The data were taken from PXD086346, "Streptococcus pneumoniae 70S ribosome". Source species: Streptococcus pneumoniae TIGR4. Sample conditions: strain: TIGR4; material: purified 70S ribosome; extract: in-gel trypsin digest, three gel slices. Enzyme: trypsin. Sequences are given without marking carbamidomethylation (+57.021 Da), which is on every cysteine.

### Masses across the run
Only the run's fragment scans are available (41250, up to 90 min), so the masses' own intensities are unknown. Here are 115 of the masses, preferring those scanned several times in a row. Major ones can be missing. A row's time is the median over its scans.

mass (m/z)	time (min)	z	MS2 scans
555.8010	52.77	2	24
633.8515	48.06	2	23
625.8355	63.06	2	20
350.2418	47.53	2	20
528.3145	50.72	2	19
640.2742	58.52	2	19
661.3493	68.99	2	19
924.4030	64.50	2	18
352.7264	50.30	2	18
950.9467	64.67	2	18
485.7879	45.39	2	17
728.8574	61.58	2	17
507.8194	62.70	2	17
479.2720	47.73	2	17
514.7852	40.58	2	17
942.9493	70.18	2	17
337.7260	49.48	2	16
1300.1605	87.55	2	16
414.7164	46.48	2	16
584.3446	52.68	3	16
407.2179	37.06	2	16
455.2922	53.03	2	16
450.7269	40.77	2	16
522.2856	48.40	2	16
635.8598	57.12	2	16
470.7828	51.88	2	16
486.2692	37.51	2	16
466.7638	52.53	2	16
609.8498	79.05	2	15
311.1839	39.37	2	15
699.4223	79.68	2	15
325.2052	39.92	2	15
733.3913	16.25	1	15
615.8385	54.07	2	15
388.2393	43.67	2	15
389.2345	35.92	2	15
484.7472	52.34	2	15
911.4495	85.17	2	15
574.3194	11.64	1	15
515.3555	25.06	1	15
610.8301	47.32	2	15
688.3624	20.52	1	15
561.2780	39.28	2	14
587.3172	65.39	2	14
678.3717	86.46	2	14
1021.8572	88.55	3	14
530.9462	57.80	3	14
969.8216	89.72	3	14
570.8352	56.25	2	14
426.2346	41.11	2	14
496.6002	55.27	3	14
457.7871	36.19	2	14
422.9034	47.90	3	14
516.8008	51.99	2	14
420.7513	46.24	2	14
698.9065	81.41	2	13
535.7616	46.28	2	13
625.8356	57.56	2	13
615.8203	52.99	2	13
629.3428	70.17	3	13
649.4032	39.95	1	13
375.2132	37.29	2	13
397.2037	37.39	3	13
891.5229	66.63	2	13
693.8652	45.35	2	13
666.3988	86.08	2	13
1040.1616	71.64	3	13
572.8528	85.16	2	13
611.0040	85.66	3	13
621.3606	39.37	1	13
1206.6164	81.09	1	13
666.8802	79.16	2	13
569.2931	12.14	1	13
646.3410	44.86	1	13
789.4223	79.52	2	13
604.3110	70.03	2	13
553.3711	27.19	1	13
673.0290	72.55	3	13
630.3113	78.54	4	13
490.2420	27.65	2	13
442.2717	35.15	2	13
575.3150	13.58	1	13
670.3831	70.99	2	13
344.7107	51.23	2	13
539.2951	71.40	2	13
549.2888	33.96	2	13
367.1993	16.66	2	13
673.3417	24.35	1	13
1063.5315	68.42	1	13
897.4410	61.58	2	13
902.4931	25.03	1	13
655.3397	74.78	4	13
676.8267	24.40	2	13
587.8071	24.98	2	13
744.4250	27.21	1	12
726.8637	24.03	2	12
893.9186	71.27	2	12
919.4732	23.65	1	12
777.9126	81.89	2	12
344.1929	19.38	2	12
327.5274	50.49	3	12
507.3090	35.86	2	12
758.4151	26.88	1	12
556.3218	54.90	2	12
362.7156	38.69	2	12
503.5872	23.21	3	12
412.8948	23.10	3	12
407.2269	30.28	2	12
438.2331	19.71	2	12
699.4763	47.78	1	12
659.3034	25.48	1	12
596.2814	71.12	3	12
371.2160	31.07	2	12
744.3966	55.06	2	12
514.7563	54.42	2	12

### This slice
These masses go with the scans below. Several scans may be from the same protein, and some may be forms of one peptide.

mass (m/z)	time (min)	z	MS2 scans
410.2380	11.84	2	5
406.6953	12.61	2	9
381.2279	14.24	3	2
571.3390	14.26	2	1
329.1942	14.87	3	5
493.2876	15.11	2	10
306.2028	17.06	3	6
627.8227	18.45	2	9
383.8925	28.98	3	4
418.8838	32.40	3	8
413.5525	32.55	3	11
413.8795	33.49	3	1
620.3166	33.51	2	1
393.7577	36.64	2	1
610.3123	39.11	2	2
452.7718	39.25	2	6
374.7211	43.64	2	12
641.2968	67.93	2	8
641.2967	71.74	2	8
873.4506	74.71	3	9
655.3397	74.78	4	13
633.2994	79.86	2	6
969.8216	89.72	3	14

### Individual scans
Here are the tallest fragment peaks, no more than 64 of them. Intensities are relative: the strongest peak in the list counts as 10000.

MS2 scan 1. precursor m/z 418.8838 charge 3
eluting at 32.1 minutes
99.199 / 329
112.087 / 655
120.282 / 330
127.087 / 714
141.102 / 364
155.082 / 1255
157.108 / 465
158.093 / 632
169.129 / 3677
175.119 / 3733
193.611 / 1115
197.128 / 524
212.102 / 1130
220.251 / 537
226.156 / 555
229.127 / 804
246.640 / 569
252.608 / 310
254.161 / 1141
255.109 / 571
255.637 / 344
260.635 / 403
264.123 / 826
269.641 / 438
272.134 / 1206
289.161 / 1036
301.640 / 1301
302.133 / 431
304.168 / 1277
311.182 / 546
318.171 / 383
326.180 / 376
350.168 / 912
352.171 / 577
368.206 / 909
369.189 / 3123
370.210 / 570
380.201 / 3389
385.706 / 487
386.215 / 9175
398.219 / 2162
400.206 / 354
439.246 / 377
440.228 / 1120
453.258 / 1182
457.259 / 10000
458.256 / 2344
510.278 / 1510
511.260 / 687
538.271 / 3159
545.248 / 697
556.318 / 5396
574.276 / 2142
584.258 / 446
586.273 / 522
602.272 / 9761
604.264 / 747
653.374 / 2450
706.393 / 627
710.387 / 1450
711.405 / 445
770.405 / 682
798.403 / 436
Peak identities: {"y4": 457.259, "b6": 602.272, "y3": 386.215, "y5": 556.318, "y1": 175.119, "b4-H2O": 380.201, "b6-CH4SO": 538.271, "y3-NH3": 369.189, "y6": 653.374, "b4": 398.219, "a6": 574.276, "y7": 710.387, "b6 2+": 301.640, "internal-PG": 155.082, "y2-NH3": 272.134, "b2": 254.161, "internal-PN": 212.102, "y4-NH3": 440.228, "y3 2+": 193.611, "y2": 289.161, "b7 2+": 350.168, "y3-H2O": 368.206, "b5-H2O 2+": 264.123, "y4 2+": 229.127, "internal-PG-CO": 127.087, "b5": 545.248, "imm R-NH3": 112.087, "y1-NH3": 158.093, "b3": 311.182, "internal-PV": 197.128, "y1-H2O": 157.108, "b6-H2O": 584.258, "b8": 798.403}
Matches:
#1 RPGSM(ox)GPVAPNR | 99%

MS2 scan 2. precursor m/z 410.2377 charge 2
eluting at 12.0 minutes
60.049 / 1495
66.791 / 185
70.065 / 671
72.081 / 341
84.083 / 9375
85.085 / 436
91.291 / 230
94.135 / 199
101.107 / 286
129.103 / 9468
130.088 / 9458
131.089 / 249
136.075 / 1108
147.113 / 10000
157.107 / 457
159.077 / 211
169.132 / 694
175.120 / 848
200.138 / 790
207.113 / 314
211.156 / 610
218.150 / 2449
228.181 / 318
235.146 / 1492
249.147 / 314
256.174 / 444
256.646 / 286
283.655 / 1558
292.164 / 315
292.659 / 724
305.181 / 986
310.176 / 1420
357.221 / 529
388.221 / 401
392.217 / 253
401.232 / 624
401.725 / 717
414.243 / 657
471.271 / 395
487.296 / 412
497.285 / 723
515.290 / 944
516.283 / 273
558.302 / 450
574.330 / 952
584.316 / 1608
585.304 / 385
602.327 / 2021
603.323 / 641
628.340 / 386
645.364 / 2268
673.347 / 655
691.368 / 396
Peak identities: {"y1": 147.113, "y1-H2O": 129.103, "y1-NH3": 130.088, "y2": 218.150, "y7-H2O": 645.364, "b6": 602.327, "b6-H2O": 584.316, "y3": 305.181, "a6": 574.330, "b5": 515.290, "y2-H2O": 200.138, "b6-H2O 2+": 292.659, "b5-H2O": 497.285, "parent-NH3 2+": 401.725, "b4": 414.243, "b7": 673.347, "parent-H2O 2+": 401.232, "b3": 357.221, "b2": 256.174, "a5": 487.296, "y4-H2O": 388.221, "b6-NH3": 585.304, "imm V": 72.081, "a2": 228.181, "b5-H2O 2+": 249.147, "imm K": 101.107, "y1-NH3 isotope": 131.089, "internal-TG": 159.077}
Matches:
#1 RVTGTSAK | 99%

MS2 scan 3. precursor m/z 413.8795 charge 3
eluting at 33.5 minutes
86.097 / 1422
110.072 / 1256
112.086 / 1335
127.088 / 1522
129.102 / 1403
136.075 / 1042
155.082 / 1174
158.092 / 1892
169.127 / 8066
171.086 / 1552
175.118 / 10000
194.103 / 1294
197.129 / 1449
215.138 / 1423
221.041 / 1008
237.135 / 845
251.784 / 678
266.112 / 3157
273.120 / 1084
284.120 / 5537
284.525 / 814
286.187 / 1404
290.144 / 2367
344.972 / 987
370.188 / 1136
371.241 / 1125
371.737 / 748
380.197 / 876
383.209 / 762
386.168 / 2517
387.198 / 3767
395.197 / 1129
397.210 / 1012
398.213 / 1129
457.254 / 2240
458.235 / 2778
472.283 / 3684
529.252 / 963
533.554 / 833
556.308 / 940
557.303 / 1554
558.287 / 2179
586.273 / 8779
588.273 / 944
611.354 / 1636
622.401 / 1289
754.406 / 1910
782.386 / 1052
Peak identities: {"y1": 175.118, "b6": 586.273, "y3": 387.198, "y4": 458.235, "y2": 290.144, "y1-NH3": 158.092, "y5": 557.303, "imm R-NH3": 112.086, "y3 2+": 194.103, "b4": 398.213, "y2-NH3": 273.120, "b8": 782.386, "b5": 529.252, "b4-H2O": 380.197, "b2-NH3": 237.135}
Matches:
#1 RPGSMGPVAPN(deam)R | 99%

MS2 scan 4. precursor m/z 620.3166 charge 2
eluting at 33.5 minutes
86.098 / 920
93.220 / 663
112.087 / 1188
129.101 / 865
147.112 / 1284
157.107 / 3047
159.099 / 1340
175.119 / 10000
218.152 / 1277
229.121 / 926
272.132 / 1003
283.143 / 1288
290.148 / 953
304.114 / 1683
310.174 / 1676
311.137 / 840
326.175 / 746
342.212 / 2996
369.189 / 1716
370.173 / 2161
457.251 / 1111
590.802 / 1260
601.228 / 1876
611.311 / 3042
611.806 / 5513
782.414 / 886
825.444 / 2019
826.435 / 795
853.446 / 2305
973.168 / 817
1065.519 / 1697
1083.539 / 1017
Peak identities: {"y1": 175.119, "parent-NH3 2+": 611.806, "parent-H2O 2+": 611.311, "b9": 853.446, "y3-NH3": 370.173, "a9": 825.444, "y3-H2O": 369.189, "b11": 1065.519, "imm R-NH3": 112.087, "y11": 1083.539, "y2": 290.148, "b8": 782.414}
Matches:
#1 RPGSMGPVAPN(deam)R | 80%

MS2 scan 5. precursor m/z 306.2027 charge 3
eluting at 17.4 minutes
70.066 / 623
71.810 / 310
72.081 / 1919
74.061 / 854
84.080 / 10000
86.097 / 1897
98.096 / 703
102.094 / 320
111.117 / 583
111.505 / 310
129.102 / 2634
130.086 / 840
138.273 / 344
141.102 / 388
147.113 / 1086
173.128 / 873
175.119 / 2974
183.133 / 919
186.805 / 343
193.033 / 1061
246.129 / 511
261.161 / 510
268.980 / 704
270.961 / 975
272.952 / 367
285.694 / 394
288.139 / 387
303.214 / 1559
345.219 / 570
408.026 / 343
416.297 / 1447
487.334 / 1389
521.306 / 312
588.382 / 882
Peak identities: {"imm K-NH3": 84.080, "y1": 175.119, "imm V": 72.081, "imm L/I": 86.097, "y2": 303.214, "y3": 416.297, "y4": 487.334, "y5": 588.382, "imm T": 74.061, "y6 2+": 345.219}
Matches:
#1 KVTTAIKR | 99%

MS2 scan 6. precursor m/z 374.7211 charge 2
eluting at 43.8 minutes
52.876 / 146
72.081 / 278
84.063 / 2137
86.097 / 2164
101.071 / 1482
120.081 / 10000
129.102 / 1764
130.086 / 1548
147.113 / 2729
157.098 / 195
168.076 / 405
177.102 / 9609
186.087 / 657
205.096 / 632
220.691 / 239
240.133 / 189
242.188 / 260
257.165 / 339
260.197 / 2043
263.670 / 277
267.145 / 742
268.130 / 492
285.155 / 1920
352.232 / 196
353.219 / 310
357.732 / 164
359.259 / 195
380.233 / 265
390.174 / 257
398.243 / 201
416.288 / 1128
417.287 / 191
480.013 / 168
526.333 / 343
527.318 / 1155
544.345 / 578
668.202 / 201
Peak identities: {"imm F": 120.081, "a2": 177.102, "y1": 147.113, "imm L/I": 86.097, "y2": 260.197, "internal-QGV": 285.155, "y1-H2O": 129.102, "y1-NH3": 130.086, "imm Q": 101.071, "y5-NH3": 527.318, "y4": 416.288, "internal-QG": 186.087, "b2": 205.096, "y5": 544.345, "imm V": 72.081, "y2-H2O": 242.188, "b4": 390.174, "internal-GV": 157.098, "y3": 359.259}
Matches:
#1 GFQGVIK | 99%

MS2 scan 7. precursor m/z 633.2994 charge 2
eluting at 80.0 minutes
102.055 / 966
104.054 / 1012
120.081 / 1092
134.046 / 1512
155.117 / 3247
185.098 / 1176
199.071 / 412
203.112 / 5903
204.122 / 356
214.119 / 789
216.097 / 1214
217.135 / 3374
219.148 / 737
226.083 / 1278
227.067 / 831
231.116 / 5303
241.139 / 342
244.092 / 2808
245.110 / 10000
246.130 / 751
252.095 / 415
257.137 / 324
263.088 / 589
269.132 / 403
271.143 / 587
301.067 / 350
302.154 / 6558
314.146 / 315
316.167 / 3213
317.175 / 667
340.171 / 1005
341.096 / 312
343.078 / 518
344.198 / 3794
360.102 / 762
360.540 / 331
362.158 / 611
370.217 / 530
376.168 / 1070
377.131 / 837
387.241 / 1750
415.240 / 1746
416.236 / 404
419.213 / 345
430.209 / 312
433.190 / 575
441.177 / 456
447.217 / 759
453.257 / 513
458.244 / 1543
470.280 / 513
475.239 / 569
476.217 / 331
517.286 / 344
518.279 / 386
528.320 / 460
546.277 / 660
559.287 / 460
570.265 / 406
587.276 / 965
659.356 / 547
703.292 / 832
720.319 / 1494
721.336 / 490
Peak identities: {"b3": 302.154, "b2": 231.116, "internal-PFV": 344.198, "internal-MAL": 316.167, "a4": 387.241, "b4": 415.240, "y1": 134.046, "y6": 720.319, "imm F": 120.081, "internal-MPF": 376.168, "imm M": 104.054, "imm E": 102.055, "y3": 377.131, "y6-NH3": 703.292, "y3-NH3": 360.102, "b5": 546.277, "y2": 263.088, "internal-MPFV": 475.239}
Matches:
#1 VMALMPFVNED | 99%

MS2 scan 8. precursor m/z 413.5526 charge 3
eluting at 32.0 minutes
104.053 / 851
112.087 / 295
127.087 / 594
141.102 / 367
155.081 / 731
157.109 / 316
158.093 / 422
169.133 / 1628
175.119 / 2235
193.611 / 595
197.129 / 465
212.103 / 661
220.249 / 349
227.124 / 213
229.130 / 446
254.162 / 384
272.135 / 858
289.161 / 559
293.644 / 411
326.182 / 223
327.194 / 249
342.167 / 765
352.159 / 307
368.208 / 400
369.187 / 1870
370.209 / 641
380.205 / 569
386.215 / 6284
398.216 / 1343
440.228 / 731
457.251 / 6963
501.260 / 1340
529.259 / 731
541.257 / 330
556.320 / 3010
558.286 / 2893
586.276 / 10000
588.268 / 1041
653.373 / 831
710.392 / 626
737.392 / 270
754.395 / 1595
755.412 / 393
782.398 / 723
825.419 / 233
Compared with scan 3, the neutral mass is about 0.98 Da lighter. The peaks in common include scan 3's b4, b5, b6, b8 and y1. Shifted by that mass, divided by the ion's charge: that scan's y2 to 289.161, y3 to 386.215, y3 2+ to 193.611, y4 to 457.251, y5 to 556.320.
Peak identities: {"b6": 586.276, "y4": 457.251, "y3": 386.215, "y5": 556.320, "a6": 558.286, "y1": 175.119, "y3-NH3": 369.187, "internal-PV-CO": 169.133, "b4": 398.216, "a5": 501.260, "y2-NH3": 272.135, "imm M": 104.053, "y6": 653.373, "b7 2+": 342.167, "internal-PG": 155.081, "b5": 529.259, "y4-NH3": 440.228, "b8": 782.398, "internal-PN": 212.103, "y7": 710.392, "y3 2+": 193.611, "internal-PG-CO": 127.087, "b4-H2O": 380.205, "y2": 289.161, "internal-PV": 197.129, "y4 2+": 229.130, "y1-NH3": 158.093, "b6 2+": 293.644, "b2": 254.162, "y1-H2O": 157.109, "imm R-NH3": 112.087, "y6 2+": 327.194}
Matches:
#1 RPGSMGPVAPNR | 99%

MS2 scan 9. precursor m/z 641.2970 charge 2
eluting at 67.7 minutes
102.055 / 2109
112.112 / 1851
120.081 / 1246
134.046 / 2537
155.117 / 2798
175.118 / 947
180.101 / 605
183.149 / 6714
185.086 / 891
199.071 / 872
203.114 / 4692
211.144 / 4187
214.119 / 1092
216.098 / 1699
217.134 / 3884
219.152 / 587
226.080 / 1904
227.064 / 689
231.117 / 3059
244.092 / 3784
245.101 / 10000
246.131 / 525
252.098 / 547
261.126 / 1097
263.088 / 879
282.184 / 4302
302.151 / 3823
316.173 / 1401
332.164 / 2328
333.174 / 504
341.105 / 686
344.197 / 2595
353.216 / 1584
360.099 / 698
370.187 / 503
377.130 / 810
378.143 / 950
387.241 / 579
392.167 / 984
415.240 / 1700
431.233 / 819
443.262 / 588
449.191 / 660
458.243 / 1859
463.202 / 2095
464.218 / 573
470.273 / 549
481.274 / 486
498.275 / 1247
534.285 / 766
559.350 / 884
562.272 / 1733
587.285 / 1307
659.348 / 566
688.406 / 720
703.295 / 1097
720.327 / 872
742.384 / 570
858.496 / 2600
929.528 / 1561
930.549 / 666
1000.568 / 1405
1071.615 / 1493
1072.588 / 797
Compared with scan 7, the neutral mass is about 16.00 Da heavier. Recurring here: that scan's b2, b3, b4, y1, y2, y3 and y6. Moved by the same mass: scan 7's b5 to 562.272.
Peak identities: {"b3": 302.151, "b2": 231.117, "y1": 134.046, "imm E": 102.055, "b5": 562.272, "b4": 415.240, "b5-CH4SO": 498.275, "imm F": 120.081, "y6-NH3": 703.295, "y2": 263.088, "y6": 720.327, "y3": 377.130, "y3-NH3": 360.099, "a4": 387.241}
Matches:
#1 VMALM(ox)PFVNED | 99%

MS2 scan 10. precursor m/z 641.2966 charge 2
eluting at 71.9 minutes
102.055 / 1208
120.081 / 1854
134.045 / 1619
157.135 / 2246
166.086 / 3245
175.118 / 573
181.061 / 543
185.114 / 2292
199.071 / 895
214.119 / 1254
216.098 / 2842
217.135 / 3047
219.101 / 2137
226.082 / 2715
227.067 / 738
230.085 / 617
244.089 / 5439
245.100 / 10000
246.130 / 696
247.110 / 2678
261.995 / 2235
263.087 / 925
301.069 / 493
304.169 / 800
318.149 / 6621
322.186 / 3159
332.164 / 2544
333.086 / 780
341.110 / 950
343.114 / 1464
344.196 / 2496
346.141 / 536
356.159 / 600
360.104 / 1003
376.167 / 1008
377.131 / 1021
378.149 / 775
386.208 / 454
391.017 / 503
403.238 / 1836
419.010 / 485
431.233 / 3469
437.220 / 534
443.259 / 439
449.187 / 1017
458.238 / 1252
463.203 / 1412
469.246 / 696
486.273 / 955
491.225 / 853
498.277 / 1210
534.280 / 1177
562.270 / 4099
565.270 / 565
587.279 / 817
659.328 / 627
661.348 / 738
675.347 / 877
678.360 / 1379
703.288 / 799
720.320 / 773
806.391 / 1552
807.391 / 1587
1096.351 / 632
The same precursor as scan 9, but 4 min later. A modification may sit on another residue here, which would move the fragments between the two sites. Recurring here: scan 9's b5, y1, y2, y3 and y6.
Peak identities: {"b3": 318.149, "b5": 562.270, "b4": 431.233, "b2": 247.110, "internal-M(ox)AL": 332.164, "internal-PFV": 344.196, "imm F": 120.081, "a4": 403.238, "y1": 134.045, "b7 isotope": 807.391, "b7": 806.391, "internal-M(ox)ALM": 463.203, "internal-PFVN": 458.238, "b5-CH4SO": 498.277, "imm E": 102.055, "a5": 534.280, "y3": 377.131, "internal-MPF": 376.167, "y3-NH3": 360.104, "y2": 263.087, "internal-PFVNE": 587.279, "y6-NH3": 703.288, "y6": 720.320, "b6": 659.328}
Matches:
#1 VM(ox)ALMPFVNED | 99%

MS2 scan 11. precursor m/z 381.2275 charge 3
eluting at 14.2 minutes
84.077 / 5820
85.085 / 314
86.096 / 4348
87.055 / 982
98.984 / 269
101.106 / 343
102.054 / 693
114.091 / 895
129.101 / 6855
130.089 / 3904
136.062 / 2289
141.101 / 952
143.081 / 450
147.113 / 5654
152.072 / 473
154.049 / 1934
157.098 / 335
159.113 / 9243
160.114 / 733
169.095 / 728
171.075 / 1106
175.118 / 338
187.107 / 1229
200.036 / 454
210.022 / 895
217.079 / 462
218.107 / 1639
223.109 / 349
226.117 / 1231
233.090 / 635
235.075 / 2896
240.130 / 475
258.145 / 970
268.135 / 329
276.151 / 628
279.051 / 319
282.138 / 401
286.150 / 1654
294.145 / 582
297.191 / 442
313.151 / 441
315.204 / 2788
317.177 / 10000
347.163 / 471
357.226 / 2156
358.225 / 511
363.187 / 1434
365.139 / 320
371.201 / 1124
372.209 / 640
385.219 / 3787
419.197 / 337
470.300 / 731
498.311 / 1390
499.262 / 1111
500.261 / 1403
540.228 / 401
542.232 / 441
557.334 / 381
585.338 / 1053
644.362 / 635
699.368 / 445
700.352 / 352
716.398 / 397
Peak identities: {"y1-H2O": 129.101, "y1": 147.113, "imm L/I": 86.096, "y1-NH3": 130.089, "b3": 385.219, "y3": 315.204, "a3": 357.226, "b2": 286.150, "b4": 498.311, "b5": 585.338, "imm N": 87.055, "imm E": 102.054, "y6": 644.362, "b6": 699.368, "y3-H2O": 297.191, "y5": 557.334, "imm K": 101.106, "b2-H2O": 268.135}
Matches:
#1 REVLSNKPAK | 99%

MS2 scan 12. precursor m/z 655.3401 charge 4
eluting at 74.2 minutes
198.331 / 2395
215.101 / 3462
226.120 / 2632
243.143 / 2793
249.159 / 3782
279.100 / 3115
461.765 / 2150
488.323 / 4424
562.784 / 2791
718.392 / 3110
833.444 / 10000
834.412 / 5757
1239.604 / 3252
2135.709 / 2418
Peak identities: {"y7": 833.444, "y4": 488.323, "b2": 215.101, "y10": 1239.604, "internal-NK": 243.143}
Matches:
#1 VDYIAANKIEYVDYKDTELLSR | 60%

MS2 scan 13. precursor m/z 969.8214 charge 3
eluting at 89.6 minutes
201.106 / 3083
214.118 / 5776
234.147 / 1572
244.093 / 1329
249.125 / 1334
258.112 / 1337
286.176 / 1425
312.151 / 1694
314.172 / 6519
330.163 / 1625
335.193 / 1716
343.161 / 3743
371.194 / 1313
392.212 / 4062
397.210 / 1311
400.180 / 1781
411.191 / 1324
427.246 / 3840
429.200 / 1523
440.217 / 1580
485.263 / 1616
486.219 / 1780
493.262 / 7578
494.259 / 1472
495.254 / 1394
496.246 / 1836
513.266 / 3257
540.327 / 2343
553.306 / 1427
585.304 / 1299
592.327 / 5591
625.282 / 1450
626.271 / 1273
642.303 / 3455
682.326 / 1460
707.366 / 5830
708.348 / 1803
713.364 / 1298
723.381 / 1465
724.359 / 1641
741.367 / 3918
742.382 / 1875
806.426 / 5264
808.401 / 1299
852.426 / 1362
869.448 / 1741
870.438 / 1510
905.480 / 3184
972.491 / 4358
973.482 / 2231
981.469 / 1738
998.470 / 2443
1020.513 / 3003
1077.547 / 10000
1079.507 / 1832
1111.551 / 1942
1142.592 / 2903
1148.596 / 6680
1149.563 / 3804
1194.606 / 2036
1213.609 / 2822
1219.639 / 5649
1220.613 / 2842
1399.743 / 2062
Peak identities: {"y11": 1077.547, "y5": 493.262, "y12": 1148.596, "internal-AEI": 314.172, "y7": 707.366, "b2": 214.118, "y13": 1219.639, "y6": 592.327, "y8": 806.426, "y4": 392.212, "b7": 741.367, "b3": 343.161, "b6": 642.303, "b5": 513.266, "y9": 905.480, "y10": 1020.513, "b10": 998.470, "b12-H2O": 1194.606, "b11": 1111.551, "b5-NH3": 496.246, "b4": 400.180, "b9": 869.448, "b10-NH3": 981.469, "y3": 335.193, "b7-NH3": 724.359, "internal-TVE": 330.163, "y2": 234.147, "internal-EGLE": 429.200, "b7-H2O": 723.381, "b6-NH3": 625.282, "b5-H2O": 495.254, "b9-NH3": 852.426, "internal-TF": 249.125, "internal-AGD": 244.093, "internal-GAEI": 371.194}
Matches:
#1 NVEGLEVGAEITVETFAAGDVVDVTGTSK | 99%

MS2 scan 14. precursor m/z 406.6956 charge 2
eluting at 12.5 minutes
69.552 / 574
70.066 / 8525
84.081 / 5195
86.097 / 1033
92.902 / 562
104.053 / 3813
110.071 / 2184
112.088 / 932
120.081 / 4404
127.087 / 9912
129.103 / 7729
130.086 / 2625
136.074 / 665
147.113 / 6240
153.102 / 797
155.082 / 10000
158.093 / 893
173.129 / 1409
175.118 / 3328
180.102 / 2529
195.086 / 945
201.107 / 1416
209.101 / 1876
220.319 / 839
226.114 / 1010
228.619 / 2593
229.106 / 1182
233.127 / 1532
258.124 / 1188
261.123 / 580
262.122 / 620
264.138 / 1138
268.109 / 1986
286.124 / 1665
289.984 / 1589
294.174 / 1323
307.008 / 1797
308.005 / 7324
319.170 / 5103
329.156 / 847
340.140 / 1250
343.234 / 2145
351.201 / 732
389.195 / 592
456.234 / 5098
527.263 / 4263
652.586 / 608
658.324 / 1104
Peak identities: {"b2": 155.082, "a2": 127.087, "imm P": 70.066, "y3": 319.170, "y4": 456.234, "y5": 527.263, "imm M": 104.053, "y1": 175.118, "y4 2+": 228.619, "imm H": 110.071, "b3-H2O": 268.109, "internal-AH": 209.101, "b3": 286.124, "a3": 258.124, "y5 2+": 264.138, "internal-HG": 195.086, "imm R-NH3": 112.088, "y1-NH3": 158.093}
Matches:
#1 GPMAHGSR | 99%

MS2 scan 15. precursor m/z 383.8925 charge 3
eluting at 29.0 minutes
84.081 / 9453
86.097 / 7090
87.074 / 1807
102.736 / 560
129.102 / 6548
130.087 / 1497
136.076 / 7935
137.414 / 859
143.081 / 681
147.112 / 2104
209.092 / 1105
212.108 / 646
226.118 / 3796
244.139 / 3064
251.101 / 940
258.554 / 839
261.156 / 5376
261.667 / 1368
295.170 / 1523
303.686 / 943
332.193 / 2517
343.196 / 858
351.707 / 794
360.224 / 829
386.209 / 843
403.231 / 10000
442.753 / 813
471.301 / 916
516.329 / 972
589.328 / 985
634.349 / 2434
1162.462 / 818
Peak identities: {"y4": 403.231, "imm K-NH3": 84.081, "imm Y": 136.076, "imm L/I": 86.097, "b2 2+": 129.102, "y2": 261.156, "y3": 332.193, "y1": 147.112, "y1-NH3": 130.087, "internal-KVD": 343.196, "internal-AA": 143.081}
Matches:
#1 KKVDYIAANK | 99%

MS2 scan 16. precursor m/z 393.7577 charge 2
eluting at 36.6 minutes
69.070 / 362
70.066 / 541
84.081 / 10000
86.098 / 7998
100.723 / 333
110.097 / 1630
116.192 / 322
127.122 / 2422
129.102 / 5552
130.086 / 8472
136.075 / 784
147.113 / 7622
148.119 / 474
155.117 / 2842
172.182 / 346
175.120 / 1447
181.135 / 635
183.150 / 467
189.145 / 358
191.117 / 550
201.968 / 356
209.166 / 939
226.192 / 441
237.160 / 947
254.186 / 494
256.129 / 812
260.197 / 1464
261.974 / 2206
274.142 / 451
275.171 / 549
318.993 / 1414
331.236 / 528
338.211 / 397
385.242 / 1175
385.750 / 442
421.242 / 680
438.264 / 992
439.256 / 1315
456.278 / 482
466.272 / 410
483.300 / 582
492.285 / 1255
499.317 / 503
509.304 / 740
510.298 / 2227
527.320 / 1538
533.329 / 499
Peak identities: {"imm K-NH3": 84.081, "y1-NH3": 130.086, "imm L/I": 86.098, "y1": 147.113, "y1-H2O": 129.102, "b1": 155.117, "a1": 127.122, "b5-NH3": 510.298, "b5": 527.320, "y2": 260.197, "b4-NH3": 439.256, "parent-NH3 2+": 385.242, "b4-H2O": 438.264, "b2-NH3": 237.160, "internal-TTA-H2O": 256.129, "b5-H2O": 509.304, "y3": 331.236, "y5": 533.329, "b2": 254.186, "b4": 456.278, "internal-TTA": 274.142, "a2": 226.192, "b3-NH3": 338.211}
Matches:
#1 (+26)-KVTTAIK | 90%

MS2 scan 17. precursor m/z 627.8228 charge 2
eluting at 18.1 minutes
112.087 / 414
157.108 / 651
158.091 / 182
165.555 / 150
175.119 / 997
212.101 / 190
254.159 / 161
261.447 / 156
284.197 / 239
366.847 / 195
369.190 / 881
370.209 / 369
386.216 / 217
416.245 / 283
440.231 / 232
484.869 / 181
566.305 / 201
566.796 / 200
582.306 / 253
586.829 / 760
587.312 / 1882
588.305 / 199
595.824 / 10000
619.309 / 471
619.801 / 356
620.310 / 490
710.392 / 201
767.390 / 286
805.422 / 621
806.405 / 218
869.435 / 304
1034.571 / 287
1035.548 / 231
The same neutral mass as scan 1, at another charge, but 14 min earlier. Recurring here: scan 1's b2, y1, y3 and y7.
Peak identities: {"parent-CH4SO 2+": 595.824, "y1": 175.119, "y3-NH3": 369.190, "y1-H2O": 157.108, "parent-NH3 2+": 619.309, "imm R-NH3": 112.087, "b9": 869.435, "y4-NH3": 440.231, "y3": 386.216, "y7": 710.392, "y1-NH3": 158.091, "b2": 254.159}
Matches:
#1 RPGSM(ox)GPVAPNR | 90%

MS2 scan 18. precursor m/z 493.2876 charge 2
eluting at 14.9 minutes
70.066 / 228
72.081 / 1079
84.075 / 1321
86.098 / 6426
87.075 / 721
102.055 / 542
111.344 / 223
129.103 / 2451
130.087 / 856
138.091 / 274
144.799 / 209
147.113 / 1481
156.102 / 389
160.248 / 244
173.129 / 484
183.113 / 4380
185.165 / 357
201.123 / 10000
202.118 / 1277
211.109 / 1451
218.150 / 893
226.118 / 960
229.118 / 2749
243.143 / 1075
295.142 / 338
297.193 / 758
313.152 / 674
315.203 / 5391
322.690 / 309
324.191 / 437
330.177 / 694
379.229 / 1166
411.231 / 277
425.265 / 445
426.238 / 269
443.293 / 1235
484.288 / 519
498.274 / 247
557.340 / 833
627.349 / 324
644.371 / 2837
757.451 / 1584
Against scan 11, this peptide measures about 156.10 Da lighter. Recurring here: that scan's y1, y3, y5 and y6. Moved by the same mass: that scan's b3 to 229.118 (b2 here).
Peak identities: {"a2": 201.123, "imm L/I": 86.098, "y3": 315.203, "y6": 644.371, "b2": 229.118, "y1-H2O": 129.103, "y7": 757.451, "y1": 147.113, "b2-H2O": 211.109, "y4": 443.293, "y7 2+": 379.229, "imm V": 72.081, "internal-NK": 243.143, "y2": 218.150, "y1-NH3": 130.087, "y5": 557.340, "y3-H2O": 297.193, "internal-SNK": 330.177, "a1": 102.055, "parent-H2O 2+": 484.288, "b3-H2O": 324.191, "y6-NH3": 627.349, "y6 2+": 322.690, "internal-NKPA": 411.231, "imm P": 70.066}
Matches:
#1 EVLSNKPAK | 99%

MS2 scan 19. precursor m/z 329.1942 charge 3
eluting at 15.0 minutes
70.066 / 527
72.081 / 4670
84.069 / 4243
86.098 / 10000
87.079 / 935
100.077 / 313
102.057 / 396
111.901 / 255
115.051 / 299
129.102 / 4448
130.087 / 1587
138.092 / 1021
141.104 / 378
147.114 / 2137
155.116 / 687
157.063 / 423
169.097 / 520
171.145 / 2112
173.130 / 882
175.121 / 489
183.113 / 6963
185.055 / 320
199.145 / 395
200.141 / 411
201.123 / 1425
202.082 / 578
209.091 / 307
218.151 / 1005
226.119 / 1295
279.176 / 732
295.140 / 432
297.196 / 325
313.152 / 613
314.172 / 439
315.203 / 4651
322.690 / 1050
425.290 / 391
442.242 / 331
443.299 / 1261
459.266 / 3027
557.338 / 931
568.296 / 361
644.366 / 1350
Same neutral mass as scan 18, in a different charge state and at about the same time. The peaks in common include that scan's y1, y2, y3, y4, y5, y6 and y6 2+.
Peak identities: {"imm L/I": 86.098, "imm V": 72.081, "y3": 315.203, "y1-H2O": 129.102, "y1": 147.114, "y1-NH3": 130.087, "a2": 201.123, "y6": 644.366, "y4": 443.299, "y6 2+": 322.690, "y2": 218.151, "y5": 557.338, "y5 2+": 279.176, "internal-SN": 202.082, "imm P": 70.066, "internal-PA": 169.097, "y6-NH3 2+": 314.172, "y2-H2O": 200.141, "a1": 102.057, "y4-H2O": 425.290, "internal-PA-CO": 141.104}
Matches:
#1 EVLSNKPAK | 99%

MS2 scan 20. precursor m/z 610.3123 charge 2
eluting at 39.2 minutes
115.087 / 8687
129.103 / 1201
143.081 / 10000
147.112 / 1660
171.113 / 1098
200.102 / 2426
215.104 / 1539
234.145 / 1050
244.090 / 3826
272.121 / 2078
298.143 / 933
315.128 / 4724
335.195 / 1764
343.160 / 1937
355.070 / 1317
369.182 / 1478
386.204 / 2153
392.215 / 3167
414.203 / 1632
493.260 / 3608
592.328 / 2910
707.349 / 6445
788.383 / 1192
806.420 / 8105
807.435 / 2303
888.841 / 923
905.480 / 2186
Relative to scan 13, this peptide measures about 1687.83 Da lighter. Recurring here: scan 13's y2, y3, y4, y5, y6, y7, y8 and y9.
Peak identities: {"b2": 143.081, "a2": 115.087, "y8": 806.420, "y7": 707.349, "b4": 315.128, "internal-AGD": 244.090, "y5": 493.260, "y4": 392.215, "y6": 592.328, "b3": 200.102, "y9": 905.480, "a5": 386.204, "internal-GDV": 272.121, "internal-AGDV": 343.160, "y3": 335.195, "y1": 147.112, "b5": 414.203, "y1-H2O": 129.103, "y2": 234.145}
Matches:
#1 AAGDVVDVTGTSK | 99%

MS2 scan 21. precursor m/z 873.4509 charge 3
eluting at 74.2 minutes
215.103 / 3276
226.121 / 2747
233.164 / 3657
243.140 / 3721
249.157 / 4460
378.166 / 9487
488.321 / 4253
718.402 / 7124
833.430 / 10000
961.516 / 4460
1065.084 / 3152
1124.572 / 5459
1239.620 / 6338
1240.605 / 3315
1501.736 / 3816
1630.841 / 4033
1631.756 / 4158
Peak identities: {"y7": 833.430, "b3": 378.166, "y6": 718.402, "y10": 1239.620, "y8": 961.516, "y4": 488.321, "y12": 1501.736, "b2": 215.103}
Matches:
#1 VDYIAANKIEYVDYKDTELLSR | 90%

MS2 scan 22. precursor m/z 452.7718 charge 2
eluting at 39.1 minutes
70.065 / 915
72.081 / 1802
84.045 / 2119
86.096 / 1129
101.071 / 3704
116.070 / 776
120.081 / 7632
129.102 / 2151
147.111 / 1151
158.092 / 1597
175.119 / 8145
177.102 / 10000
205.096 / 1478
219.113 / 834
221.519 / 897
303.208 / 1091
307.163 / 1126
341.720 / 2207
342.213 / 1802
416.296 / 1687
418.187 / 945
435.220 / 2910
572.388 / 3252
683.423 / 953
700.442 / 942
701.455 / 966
Relative to scan 6, the neutral mass is about 156.10 Da heavier. Recurring here: scan 6's b2. Moved by the same mass: scan 6's y1 to 303.208 (y2 here), y2 to 416.296 (y3 here), y4 to 572.388 (y5 here), y5 to 700.442 (y6 here).
Peak identities: {"a2": 177.102, "y1": 175.119, "imm F": 120.081, "imm Q": 101.071, "y5": 572.388, "imm Q-NH3": 84.045, "imm V": 72.081, "y6-NH3 2+": 342.213, "y3": 416.296, "y1-NH3": 158.092, "b2": 205.096, "imm L/I": 86.096, "y2": 303.208, "y6-NH3": 683.423, "y6": 700.442}
Matches:
#1 GFQGVIKR | 99%

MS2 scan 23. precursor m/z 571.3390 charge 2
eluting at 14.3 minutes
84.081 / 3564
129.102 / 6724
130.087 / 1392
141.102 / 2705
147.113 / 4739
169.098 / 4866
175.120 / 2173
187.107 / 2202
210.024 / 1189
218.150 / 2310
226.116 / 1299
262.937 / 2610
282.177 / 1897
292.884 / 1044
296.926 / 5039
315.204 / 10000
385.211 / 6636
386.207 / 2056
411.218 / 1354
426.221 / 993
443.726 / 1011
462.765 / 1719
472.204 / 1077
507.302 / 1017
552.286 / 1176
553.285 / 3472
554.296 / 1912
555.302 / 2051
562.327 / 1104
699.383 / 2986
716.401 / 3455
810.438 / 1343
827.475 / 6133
Same neutral mass as scan 11, at another charge and at about the same time. The peaks in common include that scan's b6, y1 and y3.
Peak identities: {"y3": 315.204, "y1-H2O": 129.102, "b7": 827.475, "y1": 147.113, "imm K-NH3": 84.081, "b6": 699.383, "y2": 218.150, "b8 2+": 462.765, "y1-NH3": 130.087, "b7-NH3": 810.438, "parent-H2O 2+": 562.327}
Matches:
#1 REVLSNKPAK | 90%

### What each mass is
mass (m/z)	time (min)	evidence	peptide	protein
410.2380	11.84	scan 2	RVTGTSAK	rpsR
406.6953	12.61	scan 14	GPMAHGSR	rplC
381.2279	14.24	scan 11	REVLSNKPAK	rplC
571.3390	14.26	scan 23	REVLSNKPAK	rplC
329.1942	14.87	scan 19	EVLSNKPAK	rplC
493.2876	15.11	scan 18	EVLSNKPAK	rplC
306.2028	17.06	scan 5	KVTTAIKR	rpsR
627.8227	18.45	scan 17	RPGSM(ox)GPVAPNR	rplC
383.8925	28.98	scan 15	KKVDYIAANK	rpsR
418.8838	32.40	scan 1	RPGSM(ox)GPVAPNR	rplC
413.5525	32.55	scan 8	RPGSMGPVAPNR	rplC
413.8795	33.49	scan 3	RPGSMGPVAPN(deam)R	rplC
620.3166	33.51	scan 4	RPGSMGPVAPN(deam)R (uncertain)	rplC, if the peptide is right
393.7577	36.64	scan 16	(+26)-KVTTAIK	rpsR
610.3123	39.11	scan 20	AAGDVVDVTGTSK	rplC
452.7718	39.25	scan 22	GFQGVIKR	rplC
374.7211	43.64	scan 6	GFQGVIK	rplC
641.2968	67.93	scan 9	VMALM(ox)PFVNED	rpsR
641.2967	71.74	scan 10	VM(ox)ALMPFVNED	rpsR
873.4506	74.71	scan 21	VDYIAANKIEYVDYKDTELLSR	rpsR
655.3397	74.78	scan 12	VDYIAANKIEYVDYKDTELLSR (uncertain)	rpsR, if the peptide is right
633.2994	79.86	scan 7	VMALMPFVNED	rpsR
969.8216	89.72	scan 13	NVEGLEVGAEITVETFAAGDVVDVTGTSK	rplC

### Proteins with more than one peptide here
- Scans 1, 3, 6, 8, 11, 13, 14, 17, 18, 19, 20, 22 and 23: 8 peptides of Large ribosomal subunit protein uL3 (rplC, Q97SV5). These scans cover residues 57-66, 85-113, 116-123, 129-136 and 140-151 of its 208 residues. Scan 4 may belong here too.
- Scans 2, 5, 7, 9, 10, 15, 16 and 21: 6 peptides of Small ribosomal subunit protein bS18 (rpsR, P66472). These scans cover residues 13-36, 48-55, 59-66 and 69-79 of its 79 residues. Scan 12 may belong here too.